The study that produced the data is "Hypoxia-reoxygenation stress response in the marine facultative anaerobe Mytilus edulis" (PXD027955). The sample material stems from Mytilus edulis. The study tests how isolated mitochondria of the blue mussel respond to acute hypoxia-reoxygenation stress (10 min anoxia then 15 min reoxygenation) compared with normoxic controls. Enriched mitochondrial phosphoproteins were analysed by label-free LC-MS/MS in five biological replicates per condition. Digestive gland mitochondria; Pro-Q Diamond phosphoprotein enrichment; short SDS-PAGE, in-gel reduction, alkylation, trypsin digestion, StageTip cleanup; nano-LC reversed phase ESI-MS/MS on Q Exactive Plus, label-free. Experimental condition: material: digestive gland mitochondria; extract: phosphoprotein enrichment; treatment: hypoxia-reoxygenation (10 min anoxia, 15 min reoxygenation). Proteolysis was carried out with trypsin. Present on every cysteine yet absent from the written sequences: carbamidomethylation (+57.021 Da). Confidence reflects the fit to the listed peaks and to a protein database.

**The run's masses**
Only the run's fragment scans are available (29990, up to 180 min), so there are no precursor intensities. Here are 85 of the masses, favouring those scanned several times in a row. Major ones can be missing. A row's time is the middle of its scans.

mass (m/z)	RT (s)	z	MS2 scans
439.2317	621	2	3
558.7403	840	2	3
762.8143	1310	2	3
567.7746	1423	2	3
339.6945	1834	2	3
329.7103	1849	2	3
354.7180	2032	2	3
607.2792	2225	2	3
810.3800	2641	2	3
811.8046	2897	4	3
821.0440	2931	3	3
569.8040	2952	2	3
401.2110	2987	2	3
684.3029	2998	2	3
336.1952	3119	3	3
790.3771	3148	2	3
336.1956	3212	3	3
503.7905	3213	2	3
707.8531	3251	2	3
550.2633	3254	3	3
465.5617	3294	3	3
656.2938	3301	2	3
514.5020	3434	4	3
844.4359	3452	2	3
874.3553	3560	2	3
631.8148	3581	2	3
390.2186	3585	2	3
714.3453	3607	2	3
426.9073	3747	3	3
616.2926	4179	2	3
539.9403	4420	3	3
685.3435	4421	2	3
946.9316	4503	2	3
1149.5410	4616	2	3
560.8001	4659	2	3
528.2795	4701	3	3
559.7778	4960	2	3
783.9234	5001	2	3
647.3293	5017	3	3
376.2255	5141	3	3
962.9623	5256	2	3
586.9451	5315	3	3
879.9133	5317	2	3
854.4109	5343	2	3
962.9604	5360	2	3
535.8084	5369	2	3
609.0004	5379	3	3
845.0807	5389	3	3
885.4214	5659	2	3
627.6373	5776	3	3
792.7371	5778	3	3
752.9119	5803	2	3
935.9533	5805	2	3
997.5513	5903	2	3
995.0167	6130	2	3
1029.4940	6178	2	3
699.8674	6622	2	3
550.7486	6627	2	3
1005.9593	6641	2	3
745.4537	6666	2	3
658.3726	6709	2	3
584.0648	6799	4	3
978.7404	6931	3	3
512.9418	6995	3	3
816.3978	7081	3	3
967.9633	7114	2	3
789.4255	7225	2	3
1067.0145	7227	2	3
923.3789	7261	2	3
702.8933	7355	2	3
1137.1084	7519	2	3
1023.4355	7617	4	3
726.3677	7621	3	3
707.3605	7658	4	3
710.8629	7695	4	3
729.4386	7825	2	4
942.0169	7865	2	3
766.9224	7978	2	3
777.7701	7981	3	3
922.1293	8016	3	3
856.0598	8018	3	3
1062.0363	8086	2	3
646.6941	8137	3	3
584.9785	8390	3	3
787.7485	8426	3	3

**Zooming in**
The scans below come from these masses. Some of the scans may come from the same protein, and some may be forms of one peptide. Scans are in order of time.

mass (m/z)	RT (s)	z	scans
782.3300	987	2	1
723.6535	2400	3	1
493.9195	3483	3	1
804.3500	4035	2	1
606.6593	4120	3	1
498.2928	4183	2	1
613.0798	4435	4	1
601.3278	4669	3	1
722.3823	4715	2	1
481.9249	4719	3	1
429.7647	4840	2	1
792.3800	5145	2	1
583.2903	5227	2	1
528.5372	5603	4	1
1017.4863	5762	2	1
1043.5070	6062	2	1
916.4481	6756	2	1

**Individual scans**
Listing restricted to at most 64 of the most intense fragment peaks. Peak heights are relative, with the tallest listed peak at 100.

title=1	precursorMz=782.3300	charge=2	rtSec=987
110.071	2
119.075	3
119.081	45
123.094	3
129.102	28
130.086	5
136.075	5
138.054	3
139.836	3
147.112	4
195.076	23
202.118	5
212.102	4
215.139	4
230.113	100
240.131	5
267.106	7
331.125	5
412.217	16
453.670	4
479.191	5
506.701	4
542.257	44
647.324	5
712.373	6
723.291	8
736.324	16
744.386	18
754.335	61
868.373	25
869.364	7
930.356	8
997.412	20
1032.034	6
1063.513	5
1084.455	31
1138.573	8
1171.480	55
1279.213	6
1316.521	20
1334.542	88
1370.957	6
Putative IDs:
1) TQYSSENPDHEEK (confidence 0.99)
Labelled peaks:
m/z 230.113: b2
m/z 1334.542: y11
m/z 754.335: y6
m/z 1171.480: y10
m/z 542.257: y4
m/z 1084.455: y9
m/z 129.102: y1-H2O
m/z 868.373: y7
m/z 1316.521: y11-H2O
m/z 997.412: y8
m/z 736.324: y6-H2O
m/z 723.291: y12-NH3++
m/z 267.106: int HE
m/z 202.118: a2
m/z 136.075: Y immonium
m/z 130.086: y1-NH3
m/z 331.125: int SEN
m/z 212.102: b2-H2O
m/z 147.112: y1
m/z 110.071: H immonium

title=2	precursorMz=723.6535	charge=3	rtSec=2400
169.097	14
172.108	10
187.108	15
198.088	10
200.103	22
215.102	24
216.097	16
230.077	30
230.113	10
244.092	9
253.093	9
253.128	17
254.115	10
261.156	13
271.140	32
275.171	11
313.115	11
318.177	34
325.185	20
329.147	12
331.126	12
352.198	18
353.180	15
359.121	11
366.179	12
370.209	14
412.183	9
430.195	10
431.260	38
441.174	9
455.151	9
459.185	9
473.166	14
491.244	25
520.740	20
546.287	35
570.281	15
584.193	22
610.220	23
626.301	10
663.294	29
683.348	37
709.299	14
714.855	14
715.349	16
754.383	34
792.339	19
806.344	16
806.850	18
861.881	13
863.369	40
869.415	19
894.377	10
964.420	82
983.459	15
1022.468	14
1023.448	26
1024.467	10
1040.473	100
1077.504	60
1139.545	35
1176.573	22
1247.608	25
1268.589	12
Putative IDs:
1) VDNTQNDNEVGNDAHDIGNK (confidence 0.99)
Labelled peaks:
m/z 1040.473: y10
m/z 431.260: y4
m/z 683.348: y6
m/z 546.287: y5
m/z 1139.545: y11
m/z 754.383: y7
m/z 318.177: y3
m/z 271.140: int VGN
m/z 230.077: int DN
m/z 1023.448: y10-NH3
m/z 215.102: b2
m/z 520.740: y10++
m/z 869.415: y8
m/z 806.850: y15++ isotope
m/z 806.344: y15++
m/z 216.097: int NT
m/z 983.459: y9
m/z 570.281: y11++
m/z 187.108: a2
m/z 473.166: int NDNE
m/z 1022.468: y10-H2O
m/z 261.156: y2
m/z 861.881: y16-NH3++
m/z 331.126: int DNT
m/z 329.147: b3
m/z 1268.589: y12
m/z 366.179: int HDI
m/z 313.115: int DNT-H2O
m/z 359.121: int DNE
m/z 230.113: int TQ
m/z 430.195: b4
m/z 198.088: int NT-H2O
m/z 459.185: int DNTQ
m/z 412.183: b4-H2O
m/z 253.093: int HD
m/z 244.092: int NE

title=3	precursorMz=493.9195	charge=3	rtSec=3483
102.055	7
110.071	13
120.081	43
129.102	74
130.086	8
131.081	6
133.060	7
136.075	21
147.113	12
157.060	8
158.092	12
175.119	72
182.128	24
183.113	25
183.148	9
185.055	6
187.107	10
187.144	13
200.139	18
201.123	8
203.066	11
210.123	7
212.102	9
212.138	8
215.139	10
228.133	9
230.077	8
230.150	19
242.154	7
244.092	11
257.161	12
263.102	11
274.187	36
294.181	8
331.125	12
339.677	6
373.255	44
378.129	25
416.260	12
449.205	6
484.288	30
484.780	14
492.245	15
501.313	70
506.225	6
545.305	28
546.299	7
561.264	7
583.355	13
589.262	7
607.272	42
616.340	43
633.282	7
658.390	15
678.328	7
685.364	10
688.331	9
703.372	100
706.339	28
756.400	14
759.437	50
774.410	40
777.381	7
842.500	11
Putative IDs:
1) TKFDDVASDQVVR (confidence 0.99)
Labelled peaks:
m/z 703.372: y6
m/z 175.119: y1
m/z 501.313: y4
m/z 373.255: y3
m/z 616.340: y5
m/z 120.081: F immonium
m/z 607.272: b5
m/z 774.410: y7
m/z 274.187: y2
m/z 484.288: y4-NH3
m/z 706.339: b6
m/z 378.129: int FDD
m/z 230.150: b2
m/z 492.245: b4
m/z 756.400: y7-H2O
m/z 257.161: y2-NH3
m/z 331.125: int SDQ
m/z 158.092: y1-NH3
m/z 244.092: int DQ
m/z 263.102: int FD
m/z 203.066: int SD
m/z 685.364: y6-H2O
m/z 688.331: b6-H2O
m/z 212.138: b2-H2O
m/z 777.381: b7
m/z 589.262: b5-H2O
m/z 506.225: int KFDD
m/z 185.055: int SD-H2O
Probably mixed in: QVTLEQLR (2+), giving b2 228.133, y3 416.260, y4 545.305, y5 658.390, y6 759.437

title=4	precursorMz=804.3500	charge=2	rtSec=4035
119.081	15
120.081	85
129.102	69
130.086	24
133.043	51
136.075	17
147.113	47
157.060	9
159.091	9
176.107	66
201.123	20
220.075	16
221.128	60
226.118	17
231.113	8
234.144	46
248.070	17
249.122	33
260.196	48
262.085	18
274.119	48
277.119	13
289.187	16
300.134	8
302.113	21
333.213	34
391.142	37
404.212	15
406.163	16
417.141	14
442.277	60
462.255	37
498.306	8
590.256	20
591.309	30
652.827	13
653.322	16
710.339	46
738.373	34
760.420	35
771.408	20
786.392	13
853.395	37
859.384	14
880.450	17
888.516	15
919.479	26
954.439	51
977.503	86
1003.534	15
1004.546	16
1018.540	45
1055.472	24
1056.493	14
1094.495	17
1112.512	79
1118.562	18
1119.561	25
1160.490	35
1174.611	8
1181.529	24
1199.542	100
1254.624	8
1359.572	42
Putative IDs:
1) FTCSGTTDFEEVSK (confidence 0.99)
Labelled peaks:
m/z 1199.542: y11
m/z 120.081: F immonium
m/z 1112.512: y10
m/z 129.102: y1-H2O
m/z 221.128: a2
m/z 133.043: C(cam) immonium
m/z 954.439: y8
m/z 147.113: y1
m/z 234.144: y2
m/z 1359.572: y12
m/z 462.255: y4
m/z 391.142: b3-H2O
m/z 853.395: y7
m/z 333.213: y3
m/z 738.373: y6
m/z 249.122: b2
m/z 1181.529: y11-H2O
m/z 130.086: y1-NH3
m/z 262.085: int TC
m/z 1094.495: y10-H2O
m/z 248.070: int CS
m/z 406.163: int FEE
m/z 220.075: int CS-CO
m/z 277.119: int FE
m/z 231.113: b2-H2O

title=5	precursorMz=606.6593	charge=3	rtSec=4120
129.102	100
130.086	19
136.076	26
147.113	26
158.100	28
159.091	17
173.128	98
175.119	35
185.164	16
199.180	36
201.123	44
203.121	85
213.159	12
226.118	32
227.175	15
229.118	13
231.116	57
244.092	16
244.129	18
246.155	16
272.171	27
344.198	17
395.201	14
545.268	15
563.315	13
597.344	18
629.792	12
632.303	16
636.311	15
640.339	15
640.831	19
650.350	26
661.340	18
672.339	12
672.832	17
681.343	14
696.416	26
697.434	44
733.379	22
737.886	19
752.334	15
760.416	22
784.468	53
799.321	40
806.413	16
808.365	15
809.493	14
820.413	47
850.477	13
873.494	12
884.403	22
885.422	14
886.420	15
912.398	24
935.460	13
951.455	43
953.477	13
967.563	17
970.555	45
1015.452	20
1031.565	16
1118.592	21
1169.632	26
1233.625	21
Putative IDs:
1) MVILQDSGTIVM(ox)NKPR (confidence 0.99)
Labelled peaks:
m/z 203.121: a2
m/z 231.116: b2
m/z 175.119: y1
m/z 272.171: y2
m/z 1169.632: y11-CH4SO
m/z 696.416: y6-CH4SO
m/z 760.416: y6
m/z 1118.592: y10
m/z 1233.625: y11
m/z 737.886: y13++
m/z 597.344: y5-CH4SO
m/z 661.340: y5
m/z 672.832: y12-NH3++
m/z 967.563: y9-CH4SO
m/z 344.198: b3
m/z 1031.565: y9
m/z 809.493: y7-CH4SO
m/z 681.343: y12++
m/z 873.494: y7
m/z 672.339: y12-H2O++

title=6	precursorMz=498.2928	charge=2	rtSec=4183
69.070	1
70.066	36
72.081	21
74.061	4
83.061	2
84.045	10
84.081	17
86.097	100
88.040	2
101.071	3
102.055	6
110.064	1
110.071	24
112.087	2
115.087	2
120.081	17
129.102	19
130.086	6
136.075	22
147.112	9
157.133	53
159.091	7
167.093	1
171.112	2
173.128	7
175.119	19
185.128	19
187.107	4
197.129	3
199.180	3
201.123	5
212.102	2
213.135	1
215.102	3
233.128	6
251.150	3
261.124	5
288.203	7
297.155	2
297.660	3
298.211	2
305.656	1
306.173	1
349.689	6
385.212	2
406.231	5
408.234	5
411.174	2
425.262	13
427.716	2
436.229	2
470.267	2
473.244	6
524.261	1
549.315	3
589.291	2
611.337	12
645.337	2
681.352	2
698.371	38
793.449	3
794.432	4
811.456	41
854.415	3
Putative IDs:
1) AILSWHIR (confidence 0.99)
Labelled peaks:
m/z 86.097: L/I immonium
m/z 157.133: a2
m/z 811.456: y6
m/z 698.371: y5
m/z 110.071: H immonium
m/z 175.119: y1
m/z 185.128: b2
m/z 425.262: y3
m/z 611.337: y4
m/z 173.128: int LS-CO
m/z 159.091: W immonium
m/z 288.203: y2
m/z 349.689: y5++
m/z 201.123: int LS
m/z 406.231: y6++
m/z 408.234: y3-NH3
m/z 794.432: y6-NH3
m/z 251.150: int HI
m/z 793.449: y6-H2O
m/z 297.660: y4-NH3++
m/z 411.174: int SWH
m/z 112.087: R-NH3 immonium
m/z 298.211: b3
m/z 524.261: int LSWH
m/z 306.173: y4++

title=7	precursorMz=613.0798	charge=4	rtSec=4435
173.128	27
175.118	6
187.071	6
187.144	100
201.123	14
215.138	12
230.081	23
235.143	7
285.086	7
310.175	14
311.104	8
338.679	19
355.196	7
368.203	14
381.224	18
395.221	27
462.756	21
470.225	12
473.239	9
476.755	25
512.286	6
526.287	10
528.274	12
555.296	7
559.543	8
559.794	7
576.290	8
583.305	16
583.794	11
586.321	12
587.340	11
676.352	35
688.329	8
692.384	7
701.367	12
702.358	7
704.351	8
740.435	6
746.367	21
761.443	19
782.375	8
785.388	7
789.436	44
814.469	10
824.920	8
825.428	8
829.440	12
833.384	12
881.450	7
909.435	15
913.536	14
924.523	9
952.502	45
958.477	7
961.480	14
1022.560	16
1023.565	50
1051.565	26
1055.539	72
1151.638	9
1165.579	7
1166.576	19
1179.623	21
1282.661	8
Putative IDs:
1) TLPNRPPNIYVQPEKDIYYK isolated at M+1 (confidence 0.85)
Labelled peaks:
m/z 187.144: a2
m/z 1055.539: y8
m/z 676.352: int PNRPPN
m/z 746.367: int PEKDIY
m/z 1166.576: y9-NH3
m/z 583.305: y9-H2O++
m/z 310.175: y2
m/z 368.203: int PNR
m/z 586.321: y4
m/z 528.274: y8++
m/z 470.225: int PEKD
m/z 215.138: b2
m/z 829.440: y6
m/z 583.794: y9-NH3++
m/z 473.239: y3
m/z 1282.661: y10
m/z 355.196: int PEK
m/z 958.477: y7
m/z 1165.579: y9-H2O

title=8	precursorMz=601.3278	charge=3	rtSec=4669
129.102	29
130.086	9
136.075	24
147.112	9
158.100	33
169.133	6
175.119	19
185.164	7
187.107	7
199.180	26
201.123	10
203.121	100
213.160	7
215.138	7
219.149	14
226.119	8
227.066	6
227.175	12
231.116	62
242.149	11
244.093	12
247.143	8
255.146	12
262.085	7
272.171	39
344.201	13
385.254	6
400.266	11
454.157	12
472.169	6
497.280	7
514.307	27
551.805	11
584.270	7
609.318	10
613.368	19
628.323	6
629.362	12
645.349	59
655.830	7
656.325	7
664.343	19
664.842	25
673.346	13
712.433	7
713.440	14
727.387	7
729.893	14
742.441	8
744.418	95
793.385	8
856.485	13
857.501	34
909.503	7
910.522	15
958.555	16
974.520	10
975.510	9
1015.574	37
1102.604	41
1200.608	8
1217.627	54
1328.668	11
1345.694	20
Compared with scan 5, this peptide measures about 15.99 Da lighter. Recurring here: that scan's b2, b3, y1 and y2. Moved by the same mass: that scan's y5 to 645.349, y6 to 744.418, y7 to 857.501, y9 to 1015.574, y10 to 1102.604.
Putative IDs:
1) MVILQDSGTIVMNKPR (confidence 0.99)
Labelled peaks:
m/z 203.121: a2
m/z 744.418: y6
m/z 231.116: b2
m/z 645.349: y5
m/z 1217.627: y11
m/z 1102.604: y10
m/z 272.171: y2
m/z 1015.574: y9
m/z 857.501: y7
m/z 514.307: y4
m/z 199.180: int IL-CO
m/z 664.842: y12-H2O++ isotope
m/z 1345.694: y12
m/z 175.119: y1
m/z 664.343: y12-H2O++
m/z 958.555: y8
m/z 729.893: y13++
m/z 344.201: b3
m/z 673.346: y12++
m/z 227.175: int IL
m/z 244.093: int QD
m/z 255.146: y2-NH3
m/z 400.266: y3
m/z 242.149: int LQ
m/z 551.805: y10++
m/z 1328.668: y12-NH3
m/z 609.318: y11++
m/z 1200.608: y11-NH3
m/z 727.387: y6-NH3
m/z 497.280: y4-NH3
m/z 185.164: int VI-CO
m/z 215.138: int TI
m/z 213.160: int VI
m/z 628.323: y5-NH3

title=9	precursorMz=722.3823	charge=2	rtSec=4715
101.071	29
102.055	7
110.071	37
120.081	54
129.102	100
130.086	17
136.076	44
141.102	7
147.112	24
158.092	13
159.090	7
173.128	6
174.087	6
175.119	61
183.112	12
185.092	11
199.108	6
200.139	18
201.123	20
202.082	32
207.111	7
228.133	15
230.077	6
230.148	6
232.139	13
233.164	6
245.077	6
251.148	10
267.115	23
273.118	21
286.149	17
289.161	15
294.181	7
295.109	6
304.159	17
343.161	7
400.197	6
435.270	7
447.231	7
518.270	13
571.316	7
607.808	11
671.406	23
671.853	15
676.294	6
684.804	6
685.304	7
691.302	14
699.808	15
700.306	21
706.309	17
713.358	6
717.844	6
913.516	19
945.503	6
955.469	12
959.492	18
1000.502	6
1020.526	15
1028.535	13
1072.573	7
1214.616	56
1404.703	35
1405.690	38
Putative IDs:
1) TKGEDLEHVLFR (confidence 0.99)
Labelled peaks:
m/z 175.119: y1
m/z 1214.616: y10
m/z 120.081: F immonium
m/z 110.071: H immonium
m/z 671.406: y5
m/z 913.516: y7
m/z 671.853: y11++
m/z 158.092: y1-NH3
m/z 1028.535: y8
m/z 607.808: y10++
m/z 102.055: E immonium
m/z 435.270: y3
m/z 230.148: b2

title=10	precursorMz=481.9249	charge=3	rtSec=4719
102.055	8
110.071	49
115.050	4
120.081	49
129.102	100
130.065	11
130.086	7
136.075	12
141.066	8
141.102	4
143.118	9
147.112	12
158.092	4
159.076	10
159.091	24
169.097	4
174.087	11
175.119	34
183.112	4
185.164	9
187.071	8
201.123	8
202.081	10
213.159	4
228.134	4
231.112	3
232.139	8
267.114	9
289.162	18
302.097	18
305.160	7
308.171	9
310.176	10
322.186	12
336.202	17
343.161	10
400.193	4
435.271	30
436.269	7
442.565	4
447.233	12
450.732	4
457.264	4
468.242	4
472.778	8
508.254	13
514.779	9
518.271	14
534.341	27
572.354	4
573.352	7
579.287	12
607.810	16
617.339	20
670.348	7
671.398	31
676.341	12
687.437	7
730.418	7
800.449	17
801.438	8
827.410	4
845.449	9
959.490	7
The same neutral mass as scan 9, in a different charge state and at about the same time. Recurring here: that scan's y1, y3, y5 and y10++.
Putative IDs:
1) TKGEDLEHVLFR (confidence 0.99)
Labelled peaks:
m/z 120.081: F immonium
m/z 110.071: H immonium
m/z 175.119: y1
m/z 671.398: y5
m/z 435.271: y3
m/z 534.341: y4
m/z 302.097: int GED
m/z 336.202: y5++
m/z 800.449: y6
m/z 607.810: y10++
m/z 322.186: y2
m/z 514.779: y8++
m/z 102.055: E immonium
m/z 305.160: y2-NH3
m/z 457.264: y7++
m/z 158.092: y1-NH3

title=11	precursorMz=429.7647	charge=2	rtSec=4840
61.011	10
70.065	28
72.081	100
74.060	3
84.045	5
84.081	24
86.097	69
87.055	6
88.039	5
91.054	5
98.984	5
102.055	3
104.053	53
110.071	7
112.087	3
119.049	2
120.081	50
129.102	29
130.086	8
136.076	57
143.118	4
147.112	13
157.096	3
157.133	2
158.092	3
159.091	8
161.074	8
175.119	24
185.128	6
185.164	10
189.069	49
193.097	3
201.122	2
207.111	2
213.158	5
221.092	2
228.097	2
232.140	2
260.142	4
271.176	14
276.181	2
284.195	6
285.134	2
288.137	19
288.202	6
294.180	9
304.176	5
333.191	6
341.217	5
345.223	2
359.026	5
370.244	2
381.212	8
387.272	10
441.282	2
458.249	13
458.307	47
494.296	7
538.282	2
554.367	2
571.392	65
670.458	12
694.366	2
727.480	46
Putative IDs:
1) MGVLAVLR (confidence 0.99)
Labelled peaks:
m/z 72.081: V immonium
m/z 86.097: L/I immonium
m/z 571.392: y5
m/z 104.053: M immonium
m/z 189.069: b2
m/z 458.307: y4
m/z 727.480: y7
m/z 129.102: int GV-CO
m/z 175.119: y1
m/z 288.137: b3
m/z 271.176: y2-NH3
m/z 670.458: y6
m/z 387.272: y3
m/z 185.164: int VL-CO
m/z 161.074: a2
m/z 284.195: int VLA
m/z 288.202: y2
m/z 185.128: int LA
m/z 213.158: int VL
m/z 341.217: int GVLA
m/z 260.142: a3
m/z 158.092: y1-NH3
m/z 112.087: R-NH3 immonium
m/z 157.096: int GV
m/z 370.244: y3-NH3
m/z 441.282: y4-NH3
m/z 157.133: int LA-CO
m/z 554.367: y5-NH3

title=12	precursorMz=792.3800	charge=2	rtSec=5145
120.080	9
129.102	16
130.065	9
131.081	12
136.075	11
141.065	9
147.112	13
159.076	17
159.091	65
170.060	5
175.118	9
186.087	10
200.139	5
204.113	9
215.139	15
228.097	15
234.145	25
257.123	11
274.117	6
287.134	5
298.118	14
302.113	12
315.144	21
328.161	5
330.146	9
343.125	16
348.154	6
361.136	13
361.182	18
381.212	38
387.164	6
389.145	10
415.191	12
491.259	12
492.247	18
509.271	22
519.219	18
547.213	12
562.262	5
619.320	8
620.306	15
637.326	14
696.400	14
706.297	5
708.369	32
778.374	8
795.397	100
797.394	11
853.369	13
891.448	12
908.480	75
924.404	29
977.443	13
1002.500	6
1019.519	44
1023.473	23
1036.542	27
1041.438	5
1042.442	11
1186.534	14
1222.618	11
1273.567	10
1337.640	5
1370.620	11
Putative IDs:
1) GTSDWQLSAQQFSK isolated at M+1 (confidence 0.99)
Labelled peaks:
m/z 795.397: y7
m/z 908.480: y8
m/z 159.091: W immonium
m/z 1019.519: y9-NH3
m/z 381.212: y3
m/z 708.369: y6
m/z 1036.542: y9
m/z 234.145: y2
m/z 509.271: y4
m/z 315.144: int WQ
m/z 492.247: y4-NH3
m/z 519.219: a5
m/z 159.076: b2
m/z 129.102: y1-H2O
m/z 343.125: b4-H2O
m/z 228.097: b3-H2O
m/z 620.306: y5-NH3
m/z 637.326: y5
m/z 361.136: b4
m/z 147.112: y1
m/z 415.191: int SAQQ
m/z 491.259: y4-H2O
m/z 131.081: a2
m/z 891.448: y8-NH3
m/z 547.213: b5
m/z 302.113: int DW
m/z 1222.618: y10
m/z 257.123: int QQ
m/z 389.145: int SDW
m/z 120.080: F immonium
m/z 141.065: b2-H2O
m/z 778.374: y7-NH3
m/z 619.320: y5-H2O
m/z 274.117: int DW-CO
m/z 328.161: int AQQ
m/z 287.134: int SAQ
m/z 1337.640: y11

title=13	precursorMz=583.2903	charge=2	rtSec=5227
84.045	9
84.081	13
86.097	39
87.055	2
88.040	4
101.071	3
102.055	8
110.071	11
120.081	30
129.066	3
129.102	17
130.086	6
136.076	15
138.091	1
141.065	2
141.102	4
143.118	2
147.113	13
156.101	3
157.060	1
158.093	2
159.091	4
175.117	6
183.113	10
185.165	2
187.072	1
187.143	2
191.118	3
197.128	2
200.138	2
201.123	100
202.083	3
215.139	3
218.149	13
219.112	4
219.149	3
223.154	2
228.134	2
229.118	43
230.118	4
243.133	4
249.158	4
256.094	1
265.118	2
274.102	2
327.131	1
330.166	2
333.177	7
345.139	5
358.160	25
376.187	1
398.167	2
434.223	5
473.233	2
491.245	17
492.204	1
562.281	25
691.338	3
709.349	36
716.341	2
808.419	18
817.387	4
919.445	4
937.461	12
Putative IDs:
1) DLEVFAGTDAK (confidence 0.99)
Labelled peaks:
m/z 201.123: a2
m/z 229.118: b2
m/z 86.097: L/I immonium
m/z 709.349: y7
m/z 120.081: F immonium
m/z 358.160: b3
m/z 562.281: y6
m/z 808.419: y8
m/z 491.245: y5
m/z 129.102: y1-H2O
m/z 218.149: y2
m/z 84.081: K-NH3 immonium
m/z 147.113: y1
m/z 937.461: y9
m/z 84.045: E-H2O immonium
m/z 102.055: E immonium
m/z 333.177: y3
m/z 130.086: y1-NH3
m/z 434.223: y4
m/z 345.139: int AGTD
m/z 219.112: int FA
m/z 243.133: int LE
m/z 88.040: a1
m/z 919.445: y9-H2O
m/z 191.118: int FA-CO
m/z 215.139: int LE-CO
m/z 129.066: int AG
m/z 101.071: int AG-CO
m/z 691.338: y7-H2O
m/z 473.233: y5-H2O
m/z 330.166: a3
m/z 200.138: y2-H2O
m/z 274.102: int GTD
m/z 256.094: int GTD-H2O
m/z 187.072: int DA
m/z 376.187: int EVF

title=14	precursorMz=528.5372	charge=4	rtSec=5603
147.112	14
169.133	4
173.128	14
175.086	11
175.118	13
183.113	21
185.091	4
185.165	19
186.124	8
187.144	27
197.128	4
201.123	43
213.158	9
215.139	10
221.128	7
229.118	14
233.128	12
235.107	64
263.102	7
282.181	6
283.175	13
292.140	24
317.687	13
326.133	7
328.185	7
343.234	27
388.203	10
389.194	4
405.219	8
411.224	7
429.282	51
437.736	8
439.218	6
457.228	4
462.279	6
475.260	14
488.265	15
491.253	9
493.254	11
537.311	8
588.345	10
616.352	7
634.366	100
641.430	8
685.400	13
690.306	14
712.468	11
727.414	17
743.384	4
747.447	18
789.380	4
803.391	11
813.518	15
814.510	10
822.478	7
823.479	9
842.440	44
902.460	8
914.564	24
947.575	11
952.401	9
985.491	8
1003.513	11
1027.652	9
Putative IDs:
1) DFPYGKDEIVTVIPGHPVK (confidence 0.90)
Labelled peaks:
m/z 634.366: y6
m/z 235.107: a2
m/z 343.234: y3
m/z 292.140: int PGH
m/z 747.447: y7
m/z 147.112: y1
m/z 690.306: int PYGKDE
m/z 317.687: y6++
m/z 947.575: y9
m/z 952.401: b8
m/z 537.311: y5
m/z 263.102: b2
m/z 462.279: y4-H2O
m/z 457.228: int DEIV
m/z 389.194: int PGHP

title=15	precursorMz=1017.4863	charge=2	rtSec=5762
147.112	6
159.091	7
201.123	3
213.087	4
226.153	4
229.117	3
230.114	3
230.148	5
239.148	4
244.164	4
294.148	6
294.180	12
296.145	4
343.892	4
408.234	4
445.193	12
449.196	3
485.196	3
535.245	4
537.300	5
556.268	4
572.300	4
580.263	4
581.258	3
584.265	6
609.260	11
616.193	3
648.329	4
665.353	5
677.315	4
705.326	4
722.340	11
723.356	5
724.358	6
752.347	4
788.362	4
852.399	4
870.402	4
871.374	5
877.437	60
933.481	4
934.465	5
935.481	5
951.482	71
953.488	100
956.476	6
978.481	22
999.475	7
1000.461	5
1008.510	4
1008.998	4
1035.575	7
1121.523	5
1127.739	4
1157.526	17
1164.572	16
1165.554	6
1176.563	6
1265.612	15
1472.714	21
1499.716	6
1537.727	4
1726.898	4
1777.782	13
Putative IDs:
1) KQYDSFTWTPDQSGVFK (confidence 0.99)
Labelled peaks:
m/z 877.437: y8
m/z 978.481: y9
m/z 1157.526: b9
m/z 1164.572: y10
m/z 1265.612: y11
m/z 1777.782: y15
m/z 294.180: y2
m/z 159.091: W immonium
m/z 147.112: y1
m/z 584.265: int PDQSGV
m/z 1499.716: y13
m/z 665.353: y6
m/z 537.300: y5
m/z 535.245: b4
m/z 239.148: b2-H2O
m/z 852.399: b7-H2O
m/z 870.402: b7
m/z 648.329: y6-NH3
m/z 485.196: int PDQSG

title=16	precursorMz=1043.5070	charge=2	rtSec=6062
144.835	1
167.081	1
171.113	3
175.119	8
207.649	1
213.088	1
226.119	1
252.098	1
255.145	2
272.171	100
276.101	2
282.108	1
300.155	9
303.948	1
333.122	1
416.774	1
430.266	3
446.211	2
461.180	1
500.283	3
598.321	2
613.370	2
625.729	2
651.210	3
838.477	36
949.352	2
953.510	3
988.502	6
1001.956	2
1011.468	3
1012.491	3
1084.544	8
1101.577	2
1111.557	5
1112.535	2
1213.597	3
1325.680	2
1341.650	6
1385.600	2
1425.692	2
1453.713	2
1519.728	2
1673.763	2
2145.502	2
Putative IDs:
1) GLELGQM(ox)QEMDPQIIDPR (confidence 0.90)
Labelled peaks:
m/z 272.171: y2
m/z 838.477: y7
m/z 300.155: b3
m/z 175.119: y1
m/z 1084.544: y9
m/z 1341.650: y11
m/z 171.113: b2
m/z 953.510: y8
m/z 1213.597: y10
m/z 500.283: y4
m/z 613.370: y5
m/z 276.101: int QM(ox)
m/z 598.321: b6
m/z 1673.763: y14
m/z 255.145: y2-NH3
m/z 461.180: int GQM(ox)Q
m/z 333.122: int GQM(ox)
m/z 213.088: int DP
m/z 226.119: int PQ

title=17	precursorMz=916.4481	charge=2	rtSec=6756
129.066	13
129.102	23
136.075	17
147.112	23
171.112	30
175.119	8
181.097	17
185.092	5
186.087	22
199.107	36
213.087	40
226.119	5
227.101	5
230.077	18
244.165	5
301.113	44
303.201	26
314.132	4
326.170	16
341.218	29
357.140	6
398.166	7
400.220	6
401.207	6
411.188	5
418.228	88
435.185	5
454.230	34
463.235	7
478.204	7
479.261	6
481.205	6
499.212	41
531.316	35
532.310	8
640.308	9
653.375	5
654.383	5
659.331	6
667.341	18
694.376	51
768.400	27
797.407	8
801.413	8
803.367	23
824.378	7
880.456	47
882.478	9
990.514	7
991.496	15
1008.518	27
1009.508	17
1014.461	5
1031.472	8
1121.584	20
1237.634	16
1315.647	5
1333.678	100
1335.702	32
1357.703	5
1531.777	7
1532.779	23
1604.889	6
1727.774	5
Putative IDs:
1) AGGDPTPDIQWYIN(deam)GVK (confidence 0.99)
Labelled peaks:
m/z 1333.678: y11
m/z 418.228: y4
m/z 694.376: y6
m/z 880.456: y7
m/z 301.113: b4
m/z 499.212: b6
m/z 213.087: int DP
m/z 199.107: int PT
m/z 531.316: y5
m/z 454.230: int PDIQ
m/z 171.112: int PT-CO
m/z 1008.518: y8
m/z 303.201: y3
m/z 147.112: y1
m/z 803.367: int PDIQWY
m/z 129.102: y1-H2O
m/z 186.087: b3
m/z 1121.584: y9
m/z 230.077: int GGD
m/z 667.341: y11++
m/z 181.097: int PT-H2O
m/z 136.075: Y immonium
m/z 326.170: int PDI
m/z 991.496: y8-NH3
m/z 129.066: b2
m/z 640.308: int PDIQW
m/z 398.166: b5
m/z 1531.777: y13
m/z 463.235: int WYI
m/z 824.378: b9
m/z 478.204: int QWY
m/z 401.207: y4-NH3
m/z 400.220: y4-H2O
m/z 481.205: b6-H2O
m/z 185.092: int DP-CO
m/z 411.188: int DPTP
m/z 314.132: int DPT

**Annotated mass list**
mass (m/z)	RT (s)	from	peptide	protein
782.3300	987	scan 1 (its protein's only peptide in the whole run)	TQYSSENPDHEEK	ELMOD (A0A8S3UUX6) (rests on one peptide)
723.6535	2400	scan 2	VDNTQNDNEVGNDAHDIGNK	C-type lectin domain-containing protein (A0A8S3SVR4)
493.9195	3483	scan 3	TKFDDVASDQVVR	C-type lectin domain-containing protein (A0A8S3SVR4)
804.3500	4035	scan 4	FTCSGTTDFEEVSK	NRCAM (A0A8S3Q1P9)
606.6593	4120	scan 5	MVILQDSGTIVM(ox)NKPR	NRCAM (A0A8S3Q1P9)
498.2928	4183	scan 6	AILSWHIR	NRCAM (A0A8S3Q1P9)
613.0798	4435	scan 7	TLPNRPPNIYVQPEKDIYYK isolated at M+1	NRCAM (A0A8S3Q1P9)
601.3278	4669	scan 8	MVILQDSGTIVMNKPR	NRCAM (A0A8S3Q1P9)
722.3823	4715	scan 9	TKGEDLEHVLFR	Phosphoacetylglucosamine mutase (A0A8S3VCR9)
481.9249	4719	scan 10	TKGEDLEHVLFR	Phosphoacetylglucosamine mutase (A0A8S3VCR9)
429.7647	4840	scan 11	MGVLAVLR	Phosphoacetylglucosamine mutase (A0A8S3VCR9)
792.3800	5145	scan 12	GTSDWQLSAQQFSK isolated at M+1	NRCAM (A0A8S3Q1P9)
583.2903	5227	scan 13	DLEVFAGTDAK	NRCAM (A0A8S3Q1P9)
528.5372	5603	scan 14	DFPYGKDEIVTVIPGHPVK	NRCAM (A0A8S3Q1P9)
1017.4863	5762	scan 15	KQYDSFTWTPDQSGVFK	TMED7 (A0A8S3UCD7)
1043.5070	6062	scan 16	GLELGQM(ox)QEMDPQIIDPR	NRCAM (A0A8S3Q1P9)
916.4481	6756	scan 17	AGGDPTPDIQWYIN(deam)GVK	NRCAM (A0A8S3Q1P9)

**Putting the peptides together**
- Scans 2 and 3: 2 peptides of C-type lectin domain-containing protein (MEDL_35885, A0A8S3SVR4). These scans cover residues 126-138 and 434-453 of its 517 residues.
- Scans 4, 5, 6, 7, 8, 12, 13, 14, 16 and 17: 9 peptides of NRCAM (MEDL_4160, A0A8S3Q1P9). These scans cover residues 25-44, 81-96, 128-146, 158-165, 356-372, 529-553, 991-1008 and 1090-1103 of its 1204 residues.
- Scans 9, 10 and 11: 2 peptides of Phosphoacetylglucosamine mutase (MEDL_64208, A0A8S3VCR9). These scans cover residues 82-101 of its 591 residues.